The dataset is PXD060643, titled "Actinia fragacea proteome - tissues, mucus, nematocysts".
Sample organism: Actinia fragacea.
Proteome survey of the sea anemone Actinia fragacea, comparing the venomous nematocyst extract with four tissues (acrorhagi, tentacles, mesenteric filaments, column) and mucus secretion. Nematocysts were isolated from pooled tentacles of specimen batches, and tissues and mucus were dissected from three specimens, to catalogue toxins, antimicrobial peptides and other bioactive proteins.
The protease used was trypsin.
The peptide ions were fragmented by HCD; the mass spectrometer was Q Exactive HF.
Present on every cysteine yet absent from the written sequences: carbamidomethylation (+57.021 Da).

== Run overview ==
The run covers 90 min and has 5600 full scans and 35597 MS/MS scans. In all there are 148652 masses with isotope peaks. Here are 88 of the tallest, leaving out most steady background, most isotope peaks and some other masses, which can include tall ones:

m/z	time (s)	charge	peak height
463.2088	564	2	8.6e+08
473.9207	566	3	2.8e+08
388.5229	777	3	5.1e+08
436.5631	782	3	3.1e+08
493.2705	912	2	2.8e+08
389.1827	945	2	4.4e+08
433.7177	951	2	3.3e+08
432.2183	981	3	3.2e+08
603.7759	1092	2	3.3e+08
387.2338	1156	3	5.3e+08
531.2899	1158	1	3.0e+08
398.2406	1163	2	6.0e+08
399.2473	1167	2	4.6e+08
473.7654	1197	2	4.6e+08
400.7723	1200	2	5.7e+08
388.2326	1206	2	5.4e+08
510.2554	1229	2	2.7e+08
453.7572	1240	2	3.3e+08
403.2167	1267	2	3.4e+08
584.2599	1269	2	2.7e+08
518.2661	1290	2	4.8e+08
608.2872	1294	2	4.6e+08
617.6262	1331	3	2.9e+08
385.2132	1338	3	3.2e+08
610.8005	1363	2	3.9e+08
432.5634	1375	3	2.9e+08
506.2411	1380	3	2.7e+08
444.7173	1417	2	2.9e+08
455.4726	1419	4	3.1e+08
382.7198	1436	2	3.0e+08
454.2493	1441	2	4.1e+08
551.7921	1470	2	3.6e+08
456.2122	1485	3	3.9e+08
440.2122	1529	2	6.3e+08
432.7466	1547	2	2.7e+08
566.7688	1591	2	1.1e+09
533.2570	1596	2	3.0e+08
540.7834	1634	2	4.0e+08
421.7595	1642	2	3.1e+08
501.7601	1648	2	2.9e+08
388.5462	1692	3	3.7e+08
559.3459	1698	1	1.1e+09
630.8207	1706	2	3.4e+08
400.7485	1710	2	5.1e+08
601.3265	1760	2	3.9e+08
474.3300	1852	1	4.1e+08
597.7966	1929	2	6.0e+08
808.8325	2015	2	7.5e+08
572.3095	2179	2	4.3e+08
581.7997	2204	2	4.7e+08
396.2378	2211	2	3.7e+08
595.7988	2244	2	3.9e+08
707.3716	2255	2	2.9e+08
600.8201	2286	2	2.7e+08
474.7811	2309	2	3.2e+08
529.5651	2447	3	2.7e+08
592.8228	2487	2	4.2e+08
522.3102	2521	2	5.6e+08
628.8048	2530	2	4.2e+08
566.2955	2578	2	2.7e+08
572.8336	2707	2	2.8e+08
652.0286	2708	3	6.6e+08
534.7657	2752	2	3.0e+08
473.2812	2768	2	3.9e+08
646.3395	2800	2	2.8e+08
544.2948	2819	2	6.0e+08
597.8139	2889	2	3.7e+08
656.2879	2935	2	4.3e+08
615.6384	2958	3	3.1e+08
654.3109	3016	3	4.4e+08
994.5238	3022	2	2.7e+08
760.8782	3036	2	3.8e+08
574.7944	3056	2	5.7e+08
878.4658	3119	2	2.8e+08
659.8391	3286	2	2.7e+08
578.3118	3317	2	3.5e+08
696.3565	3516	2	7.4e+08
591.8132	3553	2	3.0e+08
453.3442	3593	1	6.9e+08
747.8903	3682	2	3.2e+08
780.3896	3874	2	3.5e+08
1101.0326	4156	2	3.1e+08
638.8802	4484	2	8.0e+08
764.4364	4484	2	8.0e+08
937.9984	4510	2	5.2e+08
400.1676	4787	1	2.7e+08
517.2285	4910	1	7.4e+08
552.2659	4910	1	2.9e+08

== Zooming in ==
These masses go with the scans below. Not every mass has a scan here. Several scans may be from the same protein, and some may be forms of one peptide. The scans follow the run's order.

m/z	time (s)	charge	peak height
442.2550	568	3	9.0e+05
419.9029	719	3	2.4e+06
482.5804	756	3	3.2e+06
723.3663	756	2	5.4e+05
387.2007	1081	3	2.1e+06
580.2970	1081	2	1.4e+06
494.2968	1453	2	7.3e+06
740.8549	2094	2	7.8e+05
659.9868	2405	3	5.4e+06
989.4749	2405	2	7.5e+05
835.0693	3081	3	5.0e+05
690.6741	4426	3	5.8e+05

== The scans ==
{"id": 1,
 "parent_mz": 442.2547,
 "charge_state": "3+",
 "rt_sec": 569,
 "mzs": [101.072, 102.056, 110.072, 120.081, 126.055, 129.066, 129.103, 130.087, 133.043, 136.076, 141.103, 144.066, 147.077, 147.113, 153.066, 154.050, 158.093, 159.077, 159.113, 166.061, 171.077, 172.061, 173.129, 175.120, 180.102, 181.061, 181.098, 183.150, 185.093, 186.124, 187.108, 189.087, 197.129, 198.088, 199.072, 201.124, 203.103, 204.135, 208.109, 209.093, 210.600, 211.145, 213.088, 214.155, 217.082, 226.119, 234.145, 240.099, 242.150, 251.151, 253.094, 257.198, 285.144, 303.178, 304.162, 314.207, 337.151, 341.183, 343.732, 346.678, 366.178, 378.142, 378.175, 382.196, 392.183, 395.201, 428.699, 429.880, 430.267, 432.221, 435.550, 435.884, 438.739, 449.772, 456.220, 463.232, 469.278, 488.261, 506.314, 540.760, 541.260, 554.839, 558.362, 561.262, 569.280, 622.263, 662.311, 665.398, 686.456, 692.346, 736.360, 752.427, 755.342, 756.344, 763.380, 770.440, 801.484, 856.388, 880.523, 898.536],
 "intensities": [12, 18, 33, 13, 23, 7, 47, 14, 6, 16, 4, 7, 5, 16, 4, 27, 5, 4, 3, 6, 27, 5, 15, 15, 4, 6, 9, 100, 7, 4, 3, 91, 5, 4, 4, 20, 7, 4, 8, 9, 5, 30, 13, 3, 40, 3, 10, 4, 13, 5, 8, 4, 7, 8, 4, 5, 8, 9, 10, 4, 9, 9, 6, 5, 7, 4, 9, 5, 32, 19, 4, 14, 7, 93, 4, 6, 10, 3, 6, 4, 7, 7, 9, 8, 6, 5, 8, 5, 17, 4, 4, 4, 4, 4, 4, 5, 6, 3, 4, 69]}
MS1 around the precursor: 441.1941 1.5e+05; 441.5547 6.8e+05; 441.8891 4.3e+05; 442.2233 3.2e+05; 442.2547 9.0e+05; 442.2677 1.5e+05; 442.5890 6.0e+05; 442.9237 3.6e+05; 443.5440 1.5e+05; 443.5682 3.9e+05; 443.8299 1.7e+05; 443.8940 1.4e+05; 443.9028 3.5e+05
Peak identities: y8++ at 449.772, a2 at 189.087, y8 at 898.536, y1-H2O at 129.103, b2 at 217.082, y4 at 430.267, Imm-E at 102.056, y6 at 686.456, y1 at 147.113, y1-NH3 at 130.087, y6++ at 343.732, y2 at 234.145, int. PDKK at 469.278, int. PDK at 341.183, y5 at 558.362, y10++ at 554.839, y7 at 801.484, y9++ at 506.314, int. PDKKPV at 665.398, y8-H2O at 880.523, b2-H2O at 199.072, b9-NH3++ at 488.261
Possible sequences:
#1 SEPIPDKKPVSK, 99%
From: Trichohyalin-like isoform X1 (LOC116302387, A0A6P8IMB6, Actinia tenebrosa)
Apparently also in the isolation window: QPQLTGEHEQR, charge 3, m/z 441.55; its peaks: y1 at 175.120, b2 at 226.119, y2 at 303.178, y3 at 432.221, y4 at 569.280, y6 at 755.342, y7 at 856.388

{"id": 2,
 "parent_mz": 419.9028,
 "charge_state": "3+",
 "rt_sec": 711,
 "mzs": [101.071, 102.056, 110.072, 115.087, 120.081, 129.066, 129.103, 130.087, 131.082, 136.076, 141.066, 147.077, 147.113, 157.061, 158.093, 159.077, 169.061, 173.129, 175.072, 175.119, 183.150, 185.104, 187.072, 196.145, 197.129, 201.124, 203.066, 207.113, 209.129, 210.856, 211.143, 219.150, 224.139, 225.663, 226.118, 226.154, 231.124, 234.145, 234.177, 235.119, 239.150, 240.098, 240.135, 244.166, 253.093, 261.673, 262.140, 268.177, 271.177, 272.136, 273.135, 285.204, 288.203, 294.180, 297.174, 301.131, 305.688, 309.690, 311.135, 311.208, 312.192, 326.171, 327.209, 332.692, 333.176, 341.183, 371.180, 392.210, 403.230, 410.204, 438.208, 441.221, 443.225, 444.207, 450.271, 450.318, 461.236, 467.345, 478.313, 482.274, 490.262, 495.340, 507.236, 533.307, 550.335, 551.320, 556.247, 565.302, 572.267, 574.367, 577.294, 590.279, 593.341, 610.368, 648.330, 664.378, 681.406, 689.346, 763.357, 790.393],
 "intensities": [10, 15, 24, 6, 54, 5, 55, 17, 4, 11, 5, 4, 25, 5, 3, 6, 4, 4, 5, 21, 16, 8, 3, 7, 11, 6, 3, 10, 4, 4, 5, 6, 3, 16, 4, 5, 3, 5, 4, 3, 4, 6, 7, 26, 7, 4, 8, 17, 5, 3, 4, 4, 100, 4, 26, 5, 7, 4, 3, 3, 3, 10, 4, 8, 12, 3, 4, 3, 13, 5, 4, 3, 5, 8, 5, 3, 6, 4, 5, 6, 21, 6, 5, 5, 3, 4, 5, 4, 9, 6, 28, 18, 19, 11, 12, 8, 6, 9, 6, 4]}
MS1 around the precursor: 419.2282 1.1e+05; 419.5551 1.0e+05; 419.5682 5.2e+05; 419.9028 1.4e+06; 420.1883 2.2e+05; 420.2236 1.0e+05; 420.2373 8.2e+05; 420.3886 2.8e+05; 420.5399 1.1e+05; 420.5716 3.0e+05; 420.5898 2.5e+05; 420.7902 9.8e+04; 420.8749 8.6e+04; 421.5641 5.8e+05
Peak identities: y2 at 288.203, y5 at 577.294, b5-NH3++ at 297.174, y1 at 175.119, y4 at 490.262, b5-NH3 at 593.341, b2-NH3 at 268.177, y3 at 403.230, y6 at 648.330, b5 at 610.368, int. PLD at 326.171, b6-NH3++ at 332.692, b6-NH3 at 664.378, b5++ at 305.688, b4 at 495.340, y7 at 763.357, b6 at 681.406, int. RPLD at 482.274, y2-NH3 at 271.177, b4-NH3 at 478.313, b2 at 285.204, a4 at 467.345, y10++ at 565.302, y1-NH3 at 158.093
Possible sequences:
#1 KRPLDASSDIR, 99%
From: RNA-binding protein Nova-1-like isoform X1 (LOC116301726, A0A6P8IIV0, Actinia tenebrosa)

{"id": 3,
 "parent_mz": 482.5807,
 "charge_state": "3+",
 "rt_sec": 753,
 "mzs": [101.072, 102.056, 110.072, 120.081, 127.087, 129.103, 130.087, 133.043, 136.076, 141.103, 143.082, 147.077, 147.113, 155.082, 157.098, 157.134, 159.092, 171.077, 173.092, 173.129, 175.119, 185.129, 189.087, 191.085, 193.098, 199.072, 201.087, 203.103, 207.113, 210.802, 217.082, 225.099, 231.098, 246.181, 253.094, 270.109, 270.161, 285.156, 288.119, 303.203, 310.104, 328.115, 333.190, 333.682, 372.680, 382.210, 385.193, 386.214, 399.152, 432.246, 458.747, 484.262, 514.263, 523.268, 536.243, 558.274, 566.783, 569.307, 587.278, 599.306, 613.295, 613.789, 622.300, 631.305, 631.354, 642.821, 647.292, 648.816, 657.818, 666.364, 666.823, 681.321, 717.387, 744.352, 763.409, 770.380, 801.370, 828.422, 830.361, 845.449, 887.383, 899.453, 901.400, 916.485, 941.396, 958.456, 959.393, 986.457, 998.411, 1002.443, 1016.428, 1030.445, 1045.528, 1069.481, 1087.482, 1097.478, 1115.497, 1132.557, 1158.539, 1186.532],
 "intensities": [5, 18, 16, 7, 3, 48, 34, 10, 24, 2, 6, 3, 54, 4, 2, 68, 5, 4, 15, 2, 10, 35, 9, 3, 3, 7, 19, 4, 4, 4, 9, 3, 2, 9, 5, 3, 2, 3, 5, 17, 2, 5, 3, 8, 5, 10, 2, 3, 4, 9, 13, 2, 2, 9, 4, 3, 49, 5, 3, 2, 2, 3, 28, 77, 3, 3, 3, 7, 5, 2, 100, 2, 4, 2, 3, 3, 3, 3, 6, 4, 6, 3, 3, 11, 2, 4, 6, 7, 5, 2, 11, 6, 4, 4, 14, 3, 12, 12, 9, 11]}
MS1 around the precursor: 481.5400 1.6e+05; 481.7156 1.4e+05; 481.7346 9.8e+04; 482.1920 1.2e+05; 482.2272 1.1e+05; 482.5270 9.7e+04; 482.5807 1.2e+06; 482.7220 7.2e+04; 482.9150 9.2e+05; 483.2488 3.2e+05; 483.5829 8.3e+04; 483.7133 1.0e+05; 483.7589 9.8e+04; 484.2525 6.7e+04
Peak identities: y12++ at 666.823, y11++ at 631.305, a2 at 157.134, y1 at 147.113, y10++ at 566.783, y1-H2O at 129.103, b2 at 185.129, y1-NH3 at 130.087, y11-H2O++ at 622.300, int. AE at 201.087, Imm-E at 102.056, y3 at 303.203, int. AE-CO at 173.092, y8++ at 458.747, y10 at 1132.557, y8 at 916.485, y9++ at 523.268, int. ES at 217.082, y2 at 246.181, int. ES-CO at 189.087, y4 at 432.246, int. ES-H2O at 199.072, y12-H2O++ at 657.818, int. AES at 288.119, Imm-Q at 101.072, y9 at 1045.528, y7 at 845.449, y6 at 717.387, y7-NH3 at 828.422, y8-NH3 at 899.453, y10-NH3++ at 558.274, int. AES-H2O at 270.109, y9-H2O++ at 514.263, int. GV at 157.098
Possible sequences:
#1 LAESEAQREEGVK, 99%
From: Myosin-3-like (LOC116298278, A0A6P8I4X8, Actinia tenebrosa)

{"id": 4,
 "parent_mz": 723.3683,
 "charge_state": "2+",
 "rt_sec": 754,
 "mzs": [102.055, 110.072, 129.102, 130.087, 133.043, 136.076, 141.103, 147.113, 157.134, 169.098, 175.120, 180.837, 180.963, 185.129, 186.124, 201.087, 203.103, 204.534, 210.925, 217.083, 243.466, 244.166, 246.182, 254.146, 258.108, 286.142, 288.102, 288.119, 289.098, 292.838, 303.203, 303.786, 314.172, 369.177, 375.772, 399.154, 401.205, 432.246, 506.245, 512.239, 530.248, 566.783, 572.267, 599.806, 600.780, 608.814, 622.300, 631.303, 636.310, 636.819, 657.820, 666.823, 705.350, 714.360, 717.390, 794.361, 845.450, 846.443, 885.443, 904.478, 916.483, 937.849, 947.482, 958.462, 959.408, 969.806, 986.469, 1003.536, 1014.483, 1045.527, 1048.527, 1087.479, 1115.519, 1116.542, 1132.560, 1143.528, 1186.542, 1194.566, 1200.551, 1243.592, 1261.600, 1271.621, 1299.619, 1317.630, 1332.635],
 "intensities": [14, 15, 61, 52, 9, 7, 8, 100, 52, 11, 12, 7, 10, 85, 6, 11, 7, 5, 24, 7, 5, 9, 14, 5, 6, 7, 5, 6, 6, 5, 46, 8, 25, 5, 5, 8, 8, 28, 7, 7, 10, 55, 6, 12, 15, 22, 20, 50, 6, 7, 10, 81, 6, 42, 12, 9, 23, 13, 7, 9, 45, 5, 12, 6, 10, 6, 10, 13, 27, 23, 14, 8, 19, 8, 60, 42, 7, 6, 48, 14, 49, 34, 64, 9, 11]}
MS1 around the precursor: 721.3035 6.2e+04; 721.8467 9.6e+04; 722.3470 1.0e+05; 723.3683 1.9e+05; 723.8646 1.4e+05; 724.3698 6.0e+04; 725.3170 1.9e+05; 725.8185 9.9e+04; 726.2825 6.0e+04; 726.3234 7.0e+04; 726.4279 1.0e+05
The same neutral mass as scan 3, in a different charge state and at about the same time. The peaks in common include scan 3's y6, y7, y8, y9, y10, y10++, y11++ and y12++.
Peak identities: y1 at 147.113, b2 at 185.129, y12++ at 666.823, b12 at 1299.619, y1-H2O at 129.102, y10 at 1132.560, y10++ at 566.783, a2 at 157.134, y1-NH3 at 130.087, y11++ at 631.303, y11 at 1261.600, b11 at 1200.551, y3 at 303.203, y8 at 916.483, b10 at 1143.528, precursor-H2O++ at 714.360, a12 at 1271.621, y4 at 432.246, b9 at 1014.483, b3 at 314.172, y7 at 845.450, y9 at 1045.527, y11-H2O++ at 622.300, b11++ at 600.780, y2 at 246.182, y11-H2O at 1243.592, Imm-E at 102.055, y6 at 717.390, y12 at 1332.635, int. AE at 201.087, y12-H2O++ at 657.820, b5 at 530.248, b4 at 401.205, b5-H2O at 512.239, b8 at 885.443, int. ES at 217.083, int. EGV at 286.142, b10++ at 572.267, int. AES at 288.119
Possible sequences:
#1 LAESEAQREEGVK, 99%
From: Myosin-3-like (LOC116298278, A0A6P8I4X8, Actinia tenebrosa)

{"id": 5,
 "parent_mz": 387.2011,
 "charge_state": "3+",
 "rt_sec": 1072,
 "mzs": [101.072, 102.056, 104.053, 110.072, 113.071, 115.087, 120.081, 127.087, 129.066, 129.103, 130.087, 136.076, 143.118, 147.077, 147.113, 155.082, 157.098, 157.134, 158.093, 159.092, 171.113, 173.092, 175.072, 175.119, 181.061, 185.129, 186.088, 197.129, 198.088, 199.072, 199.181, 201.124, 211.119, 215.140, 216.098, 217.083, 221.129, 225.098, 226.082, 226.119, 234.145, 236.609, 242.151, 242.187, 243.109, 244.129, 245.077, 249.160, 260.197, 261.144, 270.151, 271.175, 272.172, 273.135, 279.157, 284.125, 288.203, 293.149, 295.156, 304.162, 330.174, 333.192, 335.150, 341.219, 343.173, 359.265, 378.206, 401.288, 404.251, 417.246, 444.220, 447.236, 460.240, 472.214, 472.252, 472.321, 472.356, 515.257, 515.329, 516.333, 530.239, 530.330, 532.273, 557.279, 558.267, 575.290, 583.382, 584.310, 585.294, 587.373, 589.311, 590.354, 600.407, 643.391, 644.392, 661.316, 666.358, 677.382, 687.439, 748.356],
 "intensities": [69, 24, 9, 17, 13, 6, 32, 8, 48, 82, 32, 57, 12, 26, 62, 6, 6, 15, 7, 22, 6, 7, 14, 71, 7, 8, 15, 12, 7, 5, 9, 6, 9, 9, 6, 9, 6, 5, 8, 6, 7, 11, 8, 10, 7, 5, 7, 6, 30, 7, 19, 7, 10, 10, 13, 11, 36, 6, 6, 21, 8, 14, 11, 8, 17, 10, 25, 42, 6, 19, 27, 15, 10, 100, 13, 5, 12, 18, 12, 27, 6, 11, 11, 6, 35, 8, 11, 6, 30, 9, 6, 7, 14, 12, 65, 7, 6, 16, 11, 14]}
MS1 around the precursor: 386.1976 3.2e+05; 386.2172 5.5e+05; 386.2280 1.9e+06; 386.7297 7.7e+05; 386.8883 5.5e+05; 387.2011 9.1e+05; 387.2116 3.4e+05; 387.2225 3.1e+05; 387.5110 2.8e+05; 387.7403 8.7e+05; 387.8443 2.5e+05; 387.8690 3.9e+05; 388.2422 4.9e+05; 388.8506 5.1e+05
Peak identities: b4 at 472.214, y1-H2O at 129.103, Imm-Q at 101.072, y1 at 147.113, y4-NH3 at 558.267, y1-NH3 at 130.087, b5 at 585.294, a4 at 444.220, Imm-E at 102.056, Imm-W at 159.092, b3 at 343.173, y3 at 447.236, y2 at 333.192, b4++ at 236.609, b2-NH3 at 211.119, y4 at 575.290, b5++ at 293.149, y4-H2O at 557.279
Possible sequences:
#1 ARDELQNWK, 99%
From: Myosin-3-like (LOC116298278, A0A6P8I4X8, Actinia tenebrosa)

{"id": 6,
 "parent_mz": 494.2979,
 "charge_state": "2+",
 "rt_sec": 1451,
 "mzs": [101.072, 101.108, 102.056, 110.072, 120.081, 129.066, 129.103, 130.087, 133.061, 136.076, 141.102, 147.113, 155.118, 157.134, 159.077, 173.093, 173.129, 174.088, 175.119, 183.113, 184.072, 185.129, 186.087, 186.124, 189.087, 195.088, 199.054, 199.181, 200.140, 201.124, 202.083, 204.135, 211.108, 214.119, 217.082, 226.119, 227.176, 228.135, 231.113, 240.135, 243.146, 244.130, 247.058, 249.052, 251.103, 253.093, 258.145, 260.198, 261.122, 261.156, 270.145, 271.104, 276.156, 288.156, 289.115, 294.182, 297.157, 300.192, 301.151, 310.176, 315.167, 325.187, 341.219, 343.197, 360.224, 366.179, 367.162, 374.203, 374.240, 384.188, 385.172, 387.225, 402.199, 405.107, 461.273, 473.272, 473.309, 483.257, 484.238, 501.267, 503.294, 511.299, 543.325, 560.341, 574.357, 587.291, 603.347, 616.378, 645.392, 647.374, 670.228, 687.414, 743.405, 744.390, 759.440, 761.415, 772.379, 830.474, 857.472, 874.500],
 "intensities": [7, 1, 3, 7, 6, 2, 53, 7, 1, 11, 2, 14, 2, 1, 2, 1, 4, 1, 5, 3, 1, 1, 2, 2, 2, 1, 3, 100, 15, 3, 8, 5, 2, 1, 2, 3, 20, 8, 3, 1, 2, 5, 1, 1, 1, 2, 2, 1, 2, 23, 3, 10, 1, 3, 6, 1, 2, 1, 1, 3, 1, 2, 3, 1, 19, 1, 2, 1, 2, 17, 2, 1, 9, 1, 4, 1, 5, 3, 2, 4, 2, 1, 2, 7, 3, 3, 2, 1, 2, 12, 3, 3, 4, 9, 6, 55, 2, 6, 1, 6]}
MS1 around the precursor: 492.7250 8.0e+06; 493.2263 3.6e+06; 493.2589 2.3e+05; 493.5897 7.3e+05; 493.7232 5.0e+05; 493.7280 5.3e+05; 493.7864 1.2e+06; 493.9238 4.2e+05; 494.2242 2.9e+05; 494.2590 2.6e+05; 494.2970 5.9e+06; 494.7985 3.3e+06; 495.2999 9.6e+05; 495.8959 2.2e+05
Peak identities: a2 at 199.181, y7 at 761.415, y1-H2O at 129.103, y2 at 261.156, b2 at 227.176, y3 at 360.224, int. IN-CO at 200.140, y1 at 147.113, y6 at 647.374, int. NSS-H2O at 271.104, y7-NH3 at 744.390, int. INSS at 402.199, int. NS at 202.083, int. IN at 228.135, y5 at 560.341, y1-NH3 at 130.087, y8 at 874.500, int. NSS at 289.115, y4 at 473.309, y2-NH3 at 244.130, y7-H2O at 743.405, int. SI-CO at 173.129, int. SSI-H2O at 270.145, int. SI at 201.124, b3 at 341.219, int. SI-H2O at 183.113, int. SSI at 288.156, int. VN-CO at 186.124, int. INS-H2O at 297.157, y2-H2O at 243.146, int. VN at 214.119, int. NS-H2O at 184.072, int. SSIV at 387.225, y8-NH3 at 857.472, y3-NH3 at 343.197, int. INS at 315.167, int. NS-CO at 174.088, Imm-K at 101.108, int. SIV at 300.192
Possible sequences:
#1 LINSSIVNK, 99%
From: Myosin-3-like (LOC116298278, A0A6P8I4X8, Actinia tenebrosa)

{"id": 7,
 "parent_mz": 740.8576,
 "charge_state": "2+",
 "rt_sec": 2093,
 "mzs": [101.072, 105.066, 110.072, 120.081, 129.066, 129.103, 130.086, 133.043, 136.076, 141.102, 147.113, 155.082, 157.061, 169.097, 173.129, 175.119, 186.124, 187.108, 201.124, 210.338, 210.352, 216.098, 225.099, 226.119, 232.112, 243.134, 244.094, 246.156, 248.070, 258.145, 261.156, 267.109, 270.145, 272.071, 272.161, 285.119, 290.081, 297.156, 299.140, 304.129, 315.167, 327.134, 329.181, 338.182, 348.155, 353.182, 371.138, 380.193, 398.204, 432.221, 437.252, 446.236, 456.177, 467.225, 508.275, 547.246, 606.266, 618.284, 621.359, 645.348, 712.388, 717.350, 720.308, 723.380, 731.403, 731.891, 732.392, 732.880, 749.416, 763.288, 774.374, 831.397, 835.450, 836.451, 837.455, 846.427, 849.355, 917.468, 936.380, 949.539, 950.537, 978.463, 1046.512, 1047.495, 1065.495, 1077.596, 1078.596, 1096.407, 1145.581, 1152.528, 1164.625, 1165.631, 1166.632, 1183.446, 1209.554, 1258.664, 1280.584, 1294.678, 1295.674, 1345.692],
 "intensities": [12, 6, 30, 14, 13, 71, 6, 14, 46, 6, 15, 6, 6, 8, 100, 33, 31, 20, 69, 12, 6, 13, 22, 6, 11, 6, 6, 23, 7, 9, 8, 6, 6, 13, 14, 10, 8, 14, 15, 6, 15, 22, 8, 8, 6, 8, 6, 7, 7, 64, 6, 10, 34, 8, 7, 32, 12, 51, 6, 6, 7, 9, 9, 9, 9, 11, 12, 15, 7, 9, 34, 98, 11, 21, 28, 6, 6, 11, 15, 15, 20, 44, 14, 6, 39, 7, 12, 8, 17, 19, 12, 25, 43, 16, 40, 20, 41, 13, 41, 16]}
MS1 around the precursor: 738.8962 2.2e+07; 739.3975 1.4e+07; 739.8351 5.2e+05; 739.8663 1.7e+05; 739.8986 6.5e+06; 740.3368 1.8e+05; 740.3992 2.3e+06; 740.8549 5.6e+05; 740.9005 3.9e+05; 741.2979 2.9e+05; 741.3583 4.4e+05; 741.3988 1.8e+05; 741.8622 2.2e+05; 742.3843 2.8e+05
Peak identities: a2 at 173.129, y9 at 831.397, b2 at 201.124, y4 at 432.221, y6 at 618.284, y10 at 978.463, y14 at 1280.584, y13 at 1209.554, y11 at 1065.495, y8 at 774.374, y1 at 175.119, y5 at 547.246, y2 at 246.156, y12 at 1152.528, b3 at 272.161, Imm-F at 120.081, int. AG at 129.066, int. AGS at 216.098, int. AG-CO at 101.072, y7 at 717.350, b4 at 329.181, b5-H2O at 398.204, int. AN(deam)G at 244.094, y11-H2O at 1047.495
Possible sequences:
#1 SIAGSSFGGVAN(deam)GEAR, 99%
From: Trichohyalin-like isoform X1 (LOC116302387, A0A6P8IMB6, Actinia tenebrosa)

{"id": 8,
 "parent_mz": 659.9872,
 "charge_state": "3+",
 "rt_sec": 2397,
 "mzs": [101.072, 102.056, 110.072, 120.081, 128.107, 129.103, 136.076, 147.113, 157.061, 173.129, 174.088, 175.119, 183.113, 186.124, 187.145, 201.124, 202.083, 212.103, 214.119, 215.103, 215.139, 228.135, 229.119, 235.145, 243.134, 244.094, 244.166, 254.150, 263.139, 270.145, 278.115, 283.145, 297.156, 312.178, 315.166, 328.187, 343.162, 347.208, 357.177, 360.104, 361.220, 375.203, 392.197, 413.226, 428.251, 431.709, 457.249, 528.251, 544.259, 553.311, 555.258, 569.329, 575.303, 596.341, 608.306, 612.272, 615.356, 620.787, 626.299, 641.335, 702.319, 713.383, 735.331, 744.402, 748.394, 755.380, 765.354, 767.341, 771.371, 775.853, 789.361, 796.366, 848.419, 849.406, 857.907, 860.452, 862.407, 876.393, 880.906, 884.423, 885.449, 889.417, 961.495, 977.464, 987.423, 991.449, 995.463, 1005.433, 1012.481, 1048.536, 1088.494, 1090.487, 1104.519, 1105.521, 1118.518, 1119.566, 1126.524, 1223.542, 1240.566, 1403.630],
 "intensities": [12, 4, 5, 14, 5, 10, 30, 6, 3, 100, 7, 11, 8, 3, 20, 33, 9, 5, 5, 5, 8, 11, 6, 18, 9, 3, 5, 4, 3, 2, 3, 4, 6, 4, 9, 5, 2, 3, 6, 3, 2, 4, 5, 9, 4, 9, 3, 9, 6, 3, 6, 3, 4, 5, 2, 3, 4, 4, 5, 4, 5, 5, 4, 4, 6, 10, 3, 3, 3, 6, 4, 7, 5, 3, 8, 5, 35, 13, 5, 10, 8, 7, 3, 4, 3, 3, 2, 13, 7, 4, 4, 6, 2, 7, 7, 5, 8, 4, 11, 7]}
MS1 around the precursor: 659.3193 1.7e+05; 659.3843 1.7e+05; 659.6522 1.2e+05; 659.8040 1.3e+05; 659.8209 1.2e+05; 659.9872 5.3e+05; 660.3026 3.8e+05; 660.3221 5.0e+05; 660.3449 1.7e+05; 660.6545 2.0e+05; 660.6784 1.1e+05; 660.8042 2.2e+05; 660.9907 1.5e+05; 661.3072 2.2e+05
Peak identities: a2 at 173.129, b2 at 201.124, Imm-Y at 136.076, Imm-F at 120.081, Imm-Q at 101.072, y10 at 1240.566, y1 at 175.119, int. NL at 228.135, y6 at 755.380, y7 at 884.423, y4 at 528.251, b4 at 315.166, y3 at 413.226, b2-H2O at 183.113, y9 at 1126.524, y15++ at 889.417, y11 at 1403.630, y8 at 1012.481, b4-H2O at 297.156, int. ENL at 357.177, y12++ at 775.853, int. LD at 229.119, y11++ at 702.319, Imm-H at 110.072, y15-NH3++ at 880.906, int. VGG at 214.119, y2 at 312.178, y5 at 641.335, b5 at 428.251, y10++ at 620.787, int. GGLF at 375.203, y10-NH3 at 1223.542, Imm-E at 102.056, y12-NH3++ at 767.341, int. EN at 244.094, int. YN at 278.115, y10-NH3++ at 612.272, y8-NH3 at 995.463, int. NLD at 343.162
Possible sequences:
#1 TVGGLFYNNQENLDTHR, 99%
From: Myosin-3-like (LOC116298278, A0A6P8I4X8, Actinia tenebrosa)
Apparently also in the isolation window: NSLESYAYNMK, charge 2, m/z 660.30; its peaks: y1 at 147.113, b2 at 202.083, y3 at 392.197, y4 at 555.258, y5 at 626.299, y6 at 789.361, y7 at 876.393, y8 at 1005.433, y9 at 1118.518

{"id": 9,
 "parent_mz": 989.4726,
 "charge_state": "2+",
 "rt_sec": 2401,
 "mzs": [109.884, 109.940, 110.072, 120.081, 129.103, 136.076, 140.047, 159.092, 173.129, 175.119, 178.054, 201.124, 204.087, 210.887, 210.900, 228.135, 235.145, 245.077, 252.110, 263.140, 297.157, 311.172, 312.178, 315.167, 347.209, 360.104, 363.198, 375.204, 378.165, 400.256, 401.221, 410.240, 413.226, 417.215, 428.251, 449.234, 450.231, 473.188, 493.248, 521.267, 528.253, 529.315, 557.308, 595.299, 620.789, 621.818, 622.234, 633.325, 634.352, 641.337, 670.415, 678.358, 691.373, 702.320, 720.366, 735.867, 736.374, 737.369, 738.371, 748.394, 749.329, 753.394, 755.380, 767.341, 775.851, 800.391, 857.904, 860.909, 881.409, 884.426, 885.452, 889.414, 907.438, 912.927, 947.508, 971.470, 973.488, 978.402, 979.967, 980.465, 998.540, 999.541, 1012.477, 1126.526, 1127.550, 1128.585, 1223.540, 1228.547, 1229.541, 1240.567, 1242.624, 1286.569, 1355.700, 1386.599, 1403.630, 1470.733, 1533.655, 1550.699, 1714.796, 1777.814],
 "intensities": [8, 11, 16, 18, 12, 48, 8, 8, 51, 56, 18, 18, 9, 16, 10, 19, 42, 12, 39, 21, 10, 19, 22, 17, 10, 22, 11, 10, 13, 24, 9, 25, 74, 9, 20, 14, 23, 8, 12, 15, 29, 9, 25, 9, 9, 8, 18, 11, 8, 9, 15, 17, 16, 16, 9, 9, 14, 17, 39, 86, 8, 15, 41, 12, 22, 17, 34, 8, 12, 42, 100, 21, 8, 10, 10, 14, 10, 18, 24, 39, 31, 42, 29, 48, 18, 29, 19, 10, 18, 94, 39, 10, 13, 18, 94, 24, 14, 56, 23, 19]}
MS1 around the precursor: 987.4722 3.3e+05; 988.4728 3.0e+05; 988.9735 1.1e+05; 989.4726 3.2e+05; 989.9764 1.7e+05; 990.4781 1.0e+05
The same neutral mass as scan 8, in a different charge state and at about the same time. Shared peaks include that scan's y8, y9, y10, y10++, y11, y11++, y12++ and y15++.
Peak identities: y11 at 1403.630, y10 at 1240.567, y3 at 413.226, y1 at 175.119, y12 at 1550.699, a2 at 173.129, y9 at 1126.526, Imm-Y at 136.076, y7 at 884.426, y6 at 755.380, precursor-H2O++ at 980.465, y4 at 528.253, y8 at 1012.477, b6-H2O at 557.308, b5-H2O at 410.240, a5 at 400.256, y2 at 312.178, y12++ at 775.851, y15++ at 889.414, b5 at 428.251, y15 at 1777.814, int. NL at 228.135, y10-NH3 at 1223.540, Imm-F at 120.081, b2 at 201.124, y11-NH3 at 1386.599, b4 at 315.167, y6-H2O at 737.369, Imm-H at 110.072, y11++ at 702.320, y12-NH3++ at 767.341, b4-H2O at 297.157, int. GGLF at 375.204, y5 at 641.337, b7-H2O at 720.366, y10++ at 620.789, y14++ at 860.909
Possible sequences:
#1 TVGGLFYNNQENLDTHR, 99%
From: Myosin-3-like (LOC116298278, A0A6P8I4X8, Actinia tenebrosa)

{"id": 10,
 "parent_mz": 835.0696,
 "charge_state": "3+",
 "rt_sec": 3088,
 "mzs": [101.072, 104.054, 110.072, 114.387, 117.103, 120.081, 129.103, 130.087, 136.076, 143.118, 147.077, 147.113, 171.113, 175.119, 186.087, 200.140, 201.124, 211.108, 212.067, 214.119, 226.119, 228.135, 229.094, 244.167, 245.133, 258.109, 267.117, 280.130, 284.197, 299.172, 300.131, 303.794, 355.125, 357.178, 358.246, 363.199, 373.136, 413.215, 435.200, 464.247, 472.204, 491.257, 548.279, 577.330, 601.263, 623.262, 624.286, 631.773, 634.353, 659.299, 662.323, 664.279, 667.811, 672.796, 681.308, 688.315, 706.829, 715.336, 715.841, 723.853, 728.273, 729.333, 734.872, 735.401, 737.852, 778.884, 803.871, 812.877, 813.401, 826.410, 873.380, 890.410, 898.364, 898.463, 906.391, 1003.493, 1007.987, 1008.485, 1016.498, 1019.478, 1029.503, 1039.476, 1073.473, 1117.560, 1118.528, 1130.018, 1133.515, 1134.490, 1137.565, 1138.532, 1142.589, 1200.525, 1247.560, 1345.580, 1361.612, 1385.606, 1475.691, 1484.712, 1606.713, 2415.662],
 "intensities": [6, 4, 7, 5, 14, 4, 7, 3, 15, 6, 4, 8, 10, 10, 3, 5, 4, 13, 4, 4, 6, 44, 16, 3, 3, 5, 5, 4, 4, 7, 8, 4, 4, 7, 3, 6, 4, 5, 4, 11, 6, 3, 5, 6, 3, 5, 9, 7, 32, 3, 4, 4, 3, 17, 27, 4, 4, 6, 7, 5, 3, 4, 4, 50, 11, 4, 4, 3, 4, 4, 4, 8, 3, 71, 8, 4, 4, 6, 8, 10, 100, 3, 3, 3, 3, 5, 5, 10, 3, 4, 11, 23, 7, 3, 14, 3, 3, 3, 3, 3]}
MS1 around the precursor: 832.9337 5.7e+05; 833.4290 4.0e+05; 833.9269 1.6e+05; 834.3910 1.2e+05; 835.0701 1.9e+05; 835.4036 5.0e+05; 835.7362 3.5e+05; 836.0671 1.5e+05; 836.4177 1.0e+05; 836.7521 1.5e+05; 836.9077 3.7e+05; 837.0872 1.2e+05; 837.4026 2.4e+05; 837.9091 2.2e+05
Peak identities: y9 at 1029.503, y8 at 898.463, y7 at 735.401, b2 at 228.135, y6 at 634.353, b12++ at 681.308, b12-NH3++ at 672.796, int. NN at 229.094, Imm-Y at 136.076, b12 at 1361.612, b2-NH3 at 211.108, y4 at 464.247, b13++ at 737.852, y10 at 1142.589, b9 at 1019.478, int. GL at 171.113, y1 at 175.119, b11++ at 624.286, b8 at 906.391, y18++ at 1016.498, b11 at 1247.560, Imm-H at 110.072, int. ALN at 299.172, b3 at 357.178, y5 at 577.330, Imm-Q at 101.072, b4 at 472.204, y18-NH3++ isotope at 1008.485, int. GL-CO at 143.118, y3 at 363.199, int. PEHAL at 548.279, b10 at 1133.515, y20-NH3++ at 1130.018, int. ALNN at 413.215, a2 at 200.140, int. QE at 258.109, y15-NH3++ at 826.410, int. QED-H2O at 355.125, int. PEHALN at 662.323, int. QED at 373.136, int. PEHA at 435.200, y18-NH3++ at 1007.987, b13-NH3++ at 729.333, y20++ at 1138.532, Imm-M at 104.054, int. IM at 245.133, y13 at 1484.712
Possible sequences:
#1 VQEDPEHALNNNIMYTGLTTSR, 99%
From: RNA-binding protein Nova-1-like isoform X1 (LOC116301726, A0A6P8IIV0, Actinia tenebrosa)

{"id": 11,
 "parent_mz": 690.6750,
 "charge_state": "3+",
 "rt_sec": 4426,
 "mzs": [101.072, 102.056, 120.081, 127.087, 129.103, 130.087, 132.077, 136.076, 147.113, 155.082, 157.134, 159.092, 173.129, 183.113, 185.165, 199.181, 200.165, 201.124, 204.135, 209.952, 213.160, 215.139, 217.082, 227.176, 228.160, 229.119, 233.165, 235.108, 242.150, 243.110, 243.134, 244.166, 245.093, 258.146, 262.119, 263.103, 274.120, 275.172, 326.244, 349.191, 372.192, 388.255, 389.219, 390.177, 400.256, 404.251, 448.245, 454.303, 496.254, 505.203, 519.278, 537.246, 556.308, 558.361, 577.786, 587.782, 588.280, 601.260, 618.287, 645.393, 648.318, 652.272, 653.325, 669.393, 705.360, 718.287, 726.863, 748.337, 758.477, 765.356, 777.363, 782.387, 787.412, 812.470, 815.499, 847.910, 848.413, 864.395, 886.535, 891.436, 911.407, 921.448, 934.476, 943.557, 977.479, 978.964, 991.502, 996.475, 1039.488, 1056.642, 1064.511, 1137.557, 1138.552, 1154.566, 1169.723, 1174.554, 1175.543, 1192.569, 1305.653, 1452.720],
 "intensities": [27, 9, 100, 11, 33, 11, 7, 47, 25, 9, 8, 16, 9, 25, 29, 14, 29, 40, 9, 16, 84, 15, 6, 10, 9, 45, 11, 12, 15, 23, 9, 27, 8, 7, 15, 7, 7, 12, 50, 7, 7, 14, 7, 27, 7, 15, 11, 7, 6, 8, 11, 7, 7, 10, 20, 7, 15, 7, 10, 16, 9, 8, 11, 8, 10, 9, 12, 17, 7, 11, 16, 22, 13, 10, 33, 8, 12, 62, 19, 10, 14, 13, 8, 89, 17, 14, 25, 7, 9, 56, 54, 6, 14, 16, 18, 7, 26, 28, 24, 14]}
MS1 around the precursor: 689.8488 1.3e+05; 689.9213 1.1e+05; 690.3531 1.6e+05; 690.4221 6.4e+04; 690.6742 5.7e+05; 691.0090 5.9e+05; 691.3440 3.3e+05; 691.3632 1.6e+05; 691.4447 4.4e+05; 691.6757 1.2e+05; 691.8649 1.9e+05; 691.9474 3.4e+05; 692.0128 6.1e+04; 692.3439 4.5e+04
Peak identities: Imm-F at 120.081, y7 at 864.395, y9 at 1064.511, b2 at 229.119, a2 at 201.124, y1-H2O at 129.103, y10 at 1192.569, int. FNQ at 390.177, Imm-Q at 101.072, y10-NH3 at 1175.543, y1 at 147.113, y11 at 1305.653, y13-NH3++ at 782.387, y8 at 977.479, b6-NH3 at 748.337, y6 at 777.363, y3 at 404.251, y10-NH3++ at 588.280, y12 at 1452.720, y16++ at 978.964, y15++ at 921.448, y14++ isotope at 848.413, y12++ at 726.863, b6 at 765.356, y4 at 519.278, y1-NH3 at 130.087, y11++ at 653.325, b5 at 618.287, y5 at 648.318, Imm-E at 102.056, y14++ at 847.910, int. DFNQ at 505.203, y2-H2O at 258.146, y10-H2O++ at 587.782, y10-H2O at 1174.554, b5-NH3 at 601.260, int. FNQF at 537.246, int. QFI at 389.219
Possible sequences:
#1 LDFNQFIQSLSEEDKEK, 99%
From: Trichohyalin-like isoform X1 (LOC116302387, A0A6P8IMB6, Actinia tenebrosa)
Apparently also in the isolation window: VLILGAGLSGIIAGK, charge 2, m/z 691.45; its peaks: y2 at 204.135, b2 at 213.160, y3 at 275.172, b3 at 326.244, y4 at 388.255, y6 at 558.361, y7 at 645.393, y8 at 758.477, y9 at 815.499, y10 at 886.535, y11 at 943.557, y12 at 1056.642, y13 at 1169.723

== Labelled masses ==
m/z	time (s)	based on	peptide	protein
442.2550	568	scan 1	SEPIPDKKPVSK	Trichohyalin-like isoform X1 (A0A6P8IMB6)
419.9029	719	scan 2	KRPLDASSDIR	RNA-binding protein Nova-1-like isoform X1 (A0A6P8IIV0)
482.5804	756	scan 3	LAESEAQREEGVK	Myosin-3-like (A0A6P8I4X8)
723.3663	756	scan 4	LAESEAQREEGVK	Myosin-3-like (A0A6P8I4X8)
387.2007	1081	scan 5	ARDELQNWK	Myosin-3-like (A0A6P8I4X8)
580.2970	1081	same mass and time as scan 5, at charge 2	ARDELQNWK	Myosin-3-like (A0A6P8I4X8)
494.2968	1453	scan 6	LINSSIVNK	Myosin-3-like (A0A6P8I4X8)
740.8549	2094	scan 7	SIAGSSFGGVAN(deam)GEAR	Trichohyalin-like isoform X1 (A0A6P8IMB6)
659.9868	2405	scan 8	TVGGLFYNNQENLDTHR	Myosin-3-like (A0A6P8I4X8)
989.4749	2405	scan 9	TVGGLFYNNQENLDTHR	Myosin-3-like (A0A6P8I4X8)
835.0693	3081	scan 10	VQEDPEHALNNNIMYTGLTTSR	RNA-binding protein Nova-1-like isoform X1 (A0A6P8IIV0)
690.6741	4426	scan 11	LDFNQFIQSLSEEDKEK	Trichohyalin-like isoform X1 (A0A6P8IMB6)

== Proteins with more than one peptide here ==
- Scans 1, 7 and 11: 3 peptides of Trichohyalin-like isoform X1 (LOC116302387, A0A6P8IMB6, Actinia tenebrosa). These scans cover residues 1298-1309, 2398-2414 and 2620-2635 of its 2645 residues.
- Scans 2 and 10: 2 peptides of RNA-binding protein Nova-1-like isoform X1 (LOC116301726, A0A6P8IIV0, Actinia tenebrosa). These scans cover residues 27-37 and 211-232 of its 394 residues.
- Scans 3, 4, 5, 6, 8 and 9: 4 peptides of Myosin-3-like (LOC116298278, A0A6P8I4X8, Actinia tenebrosa). These scans cover residues 58-74, 186-198, 336-344 and 371-379 of its 530 residues.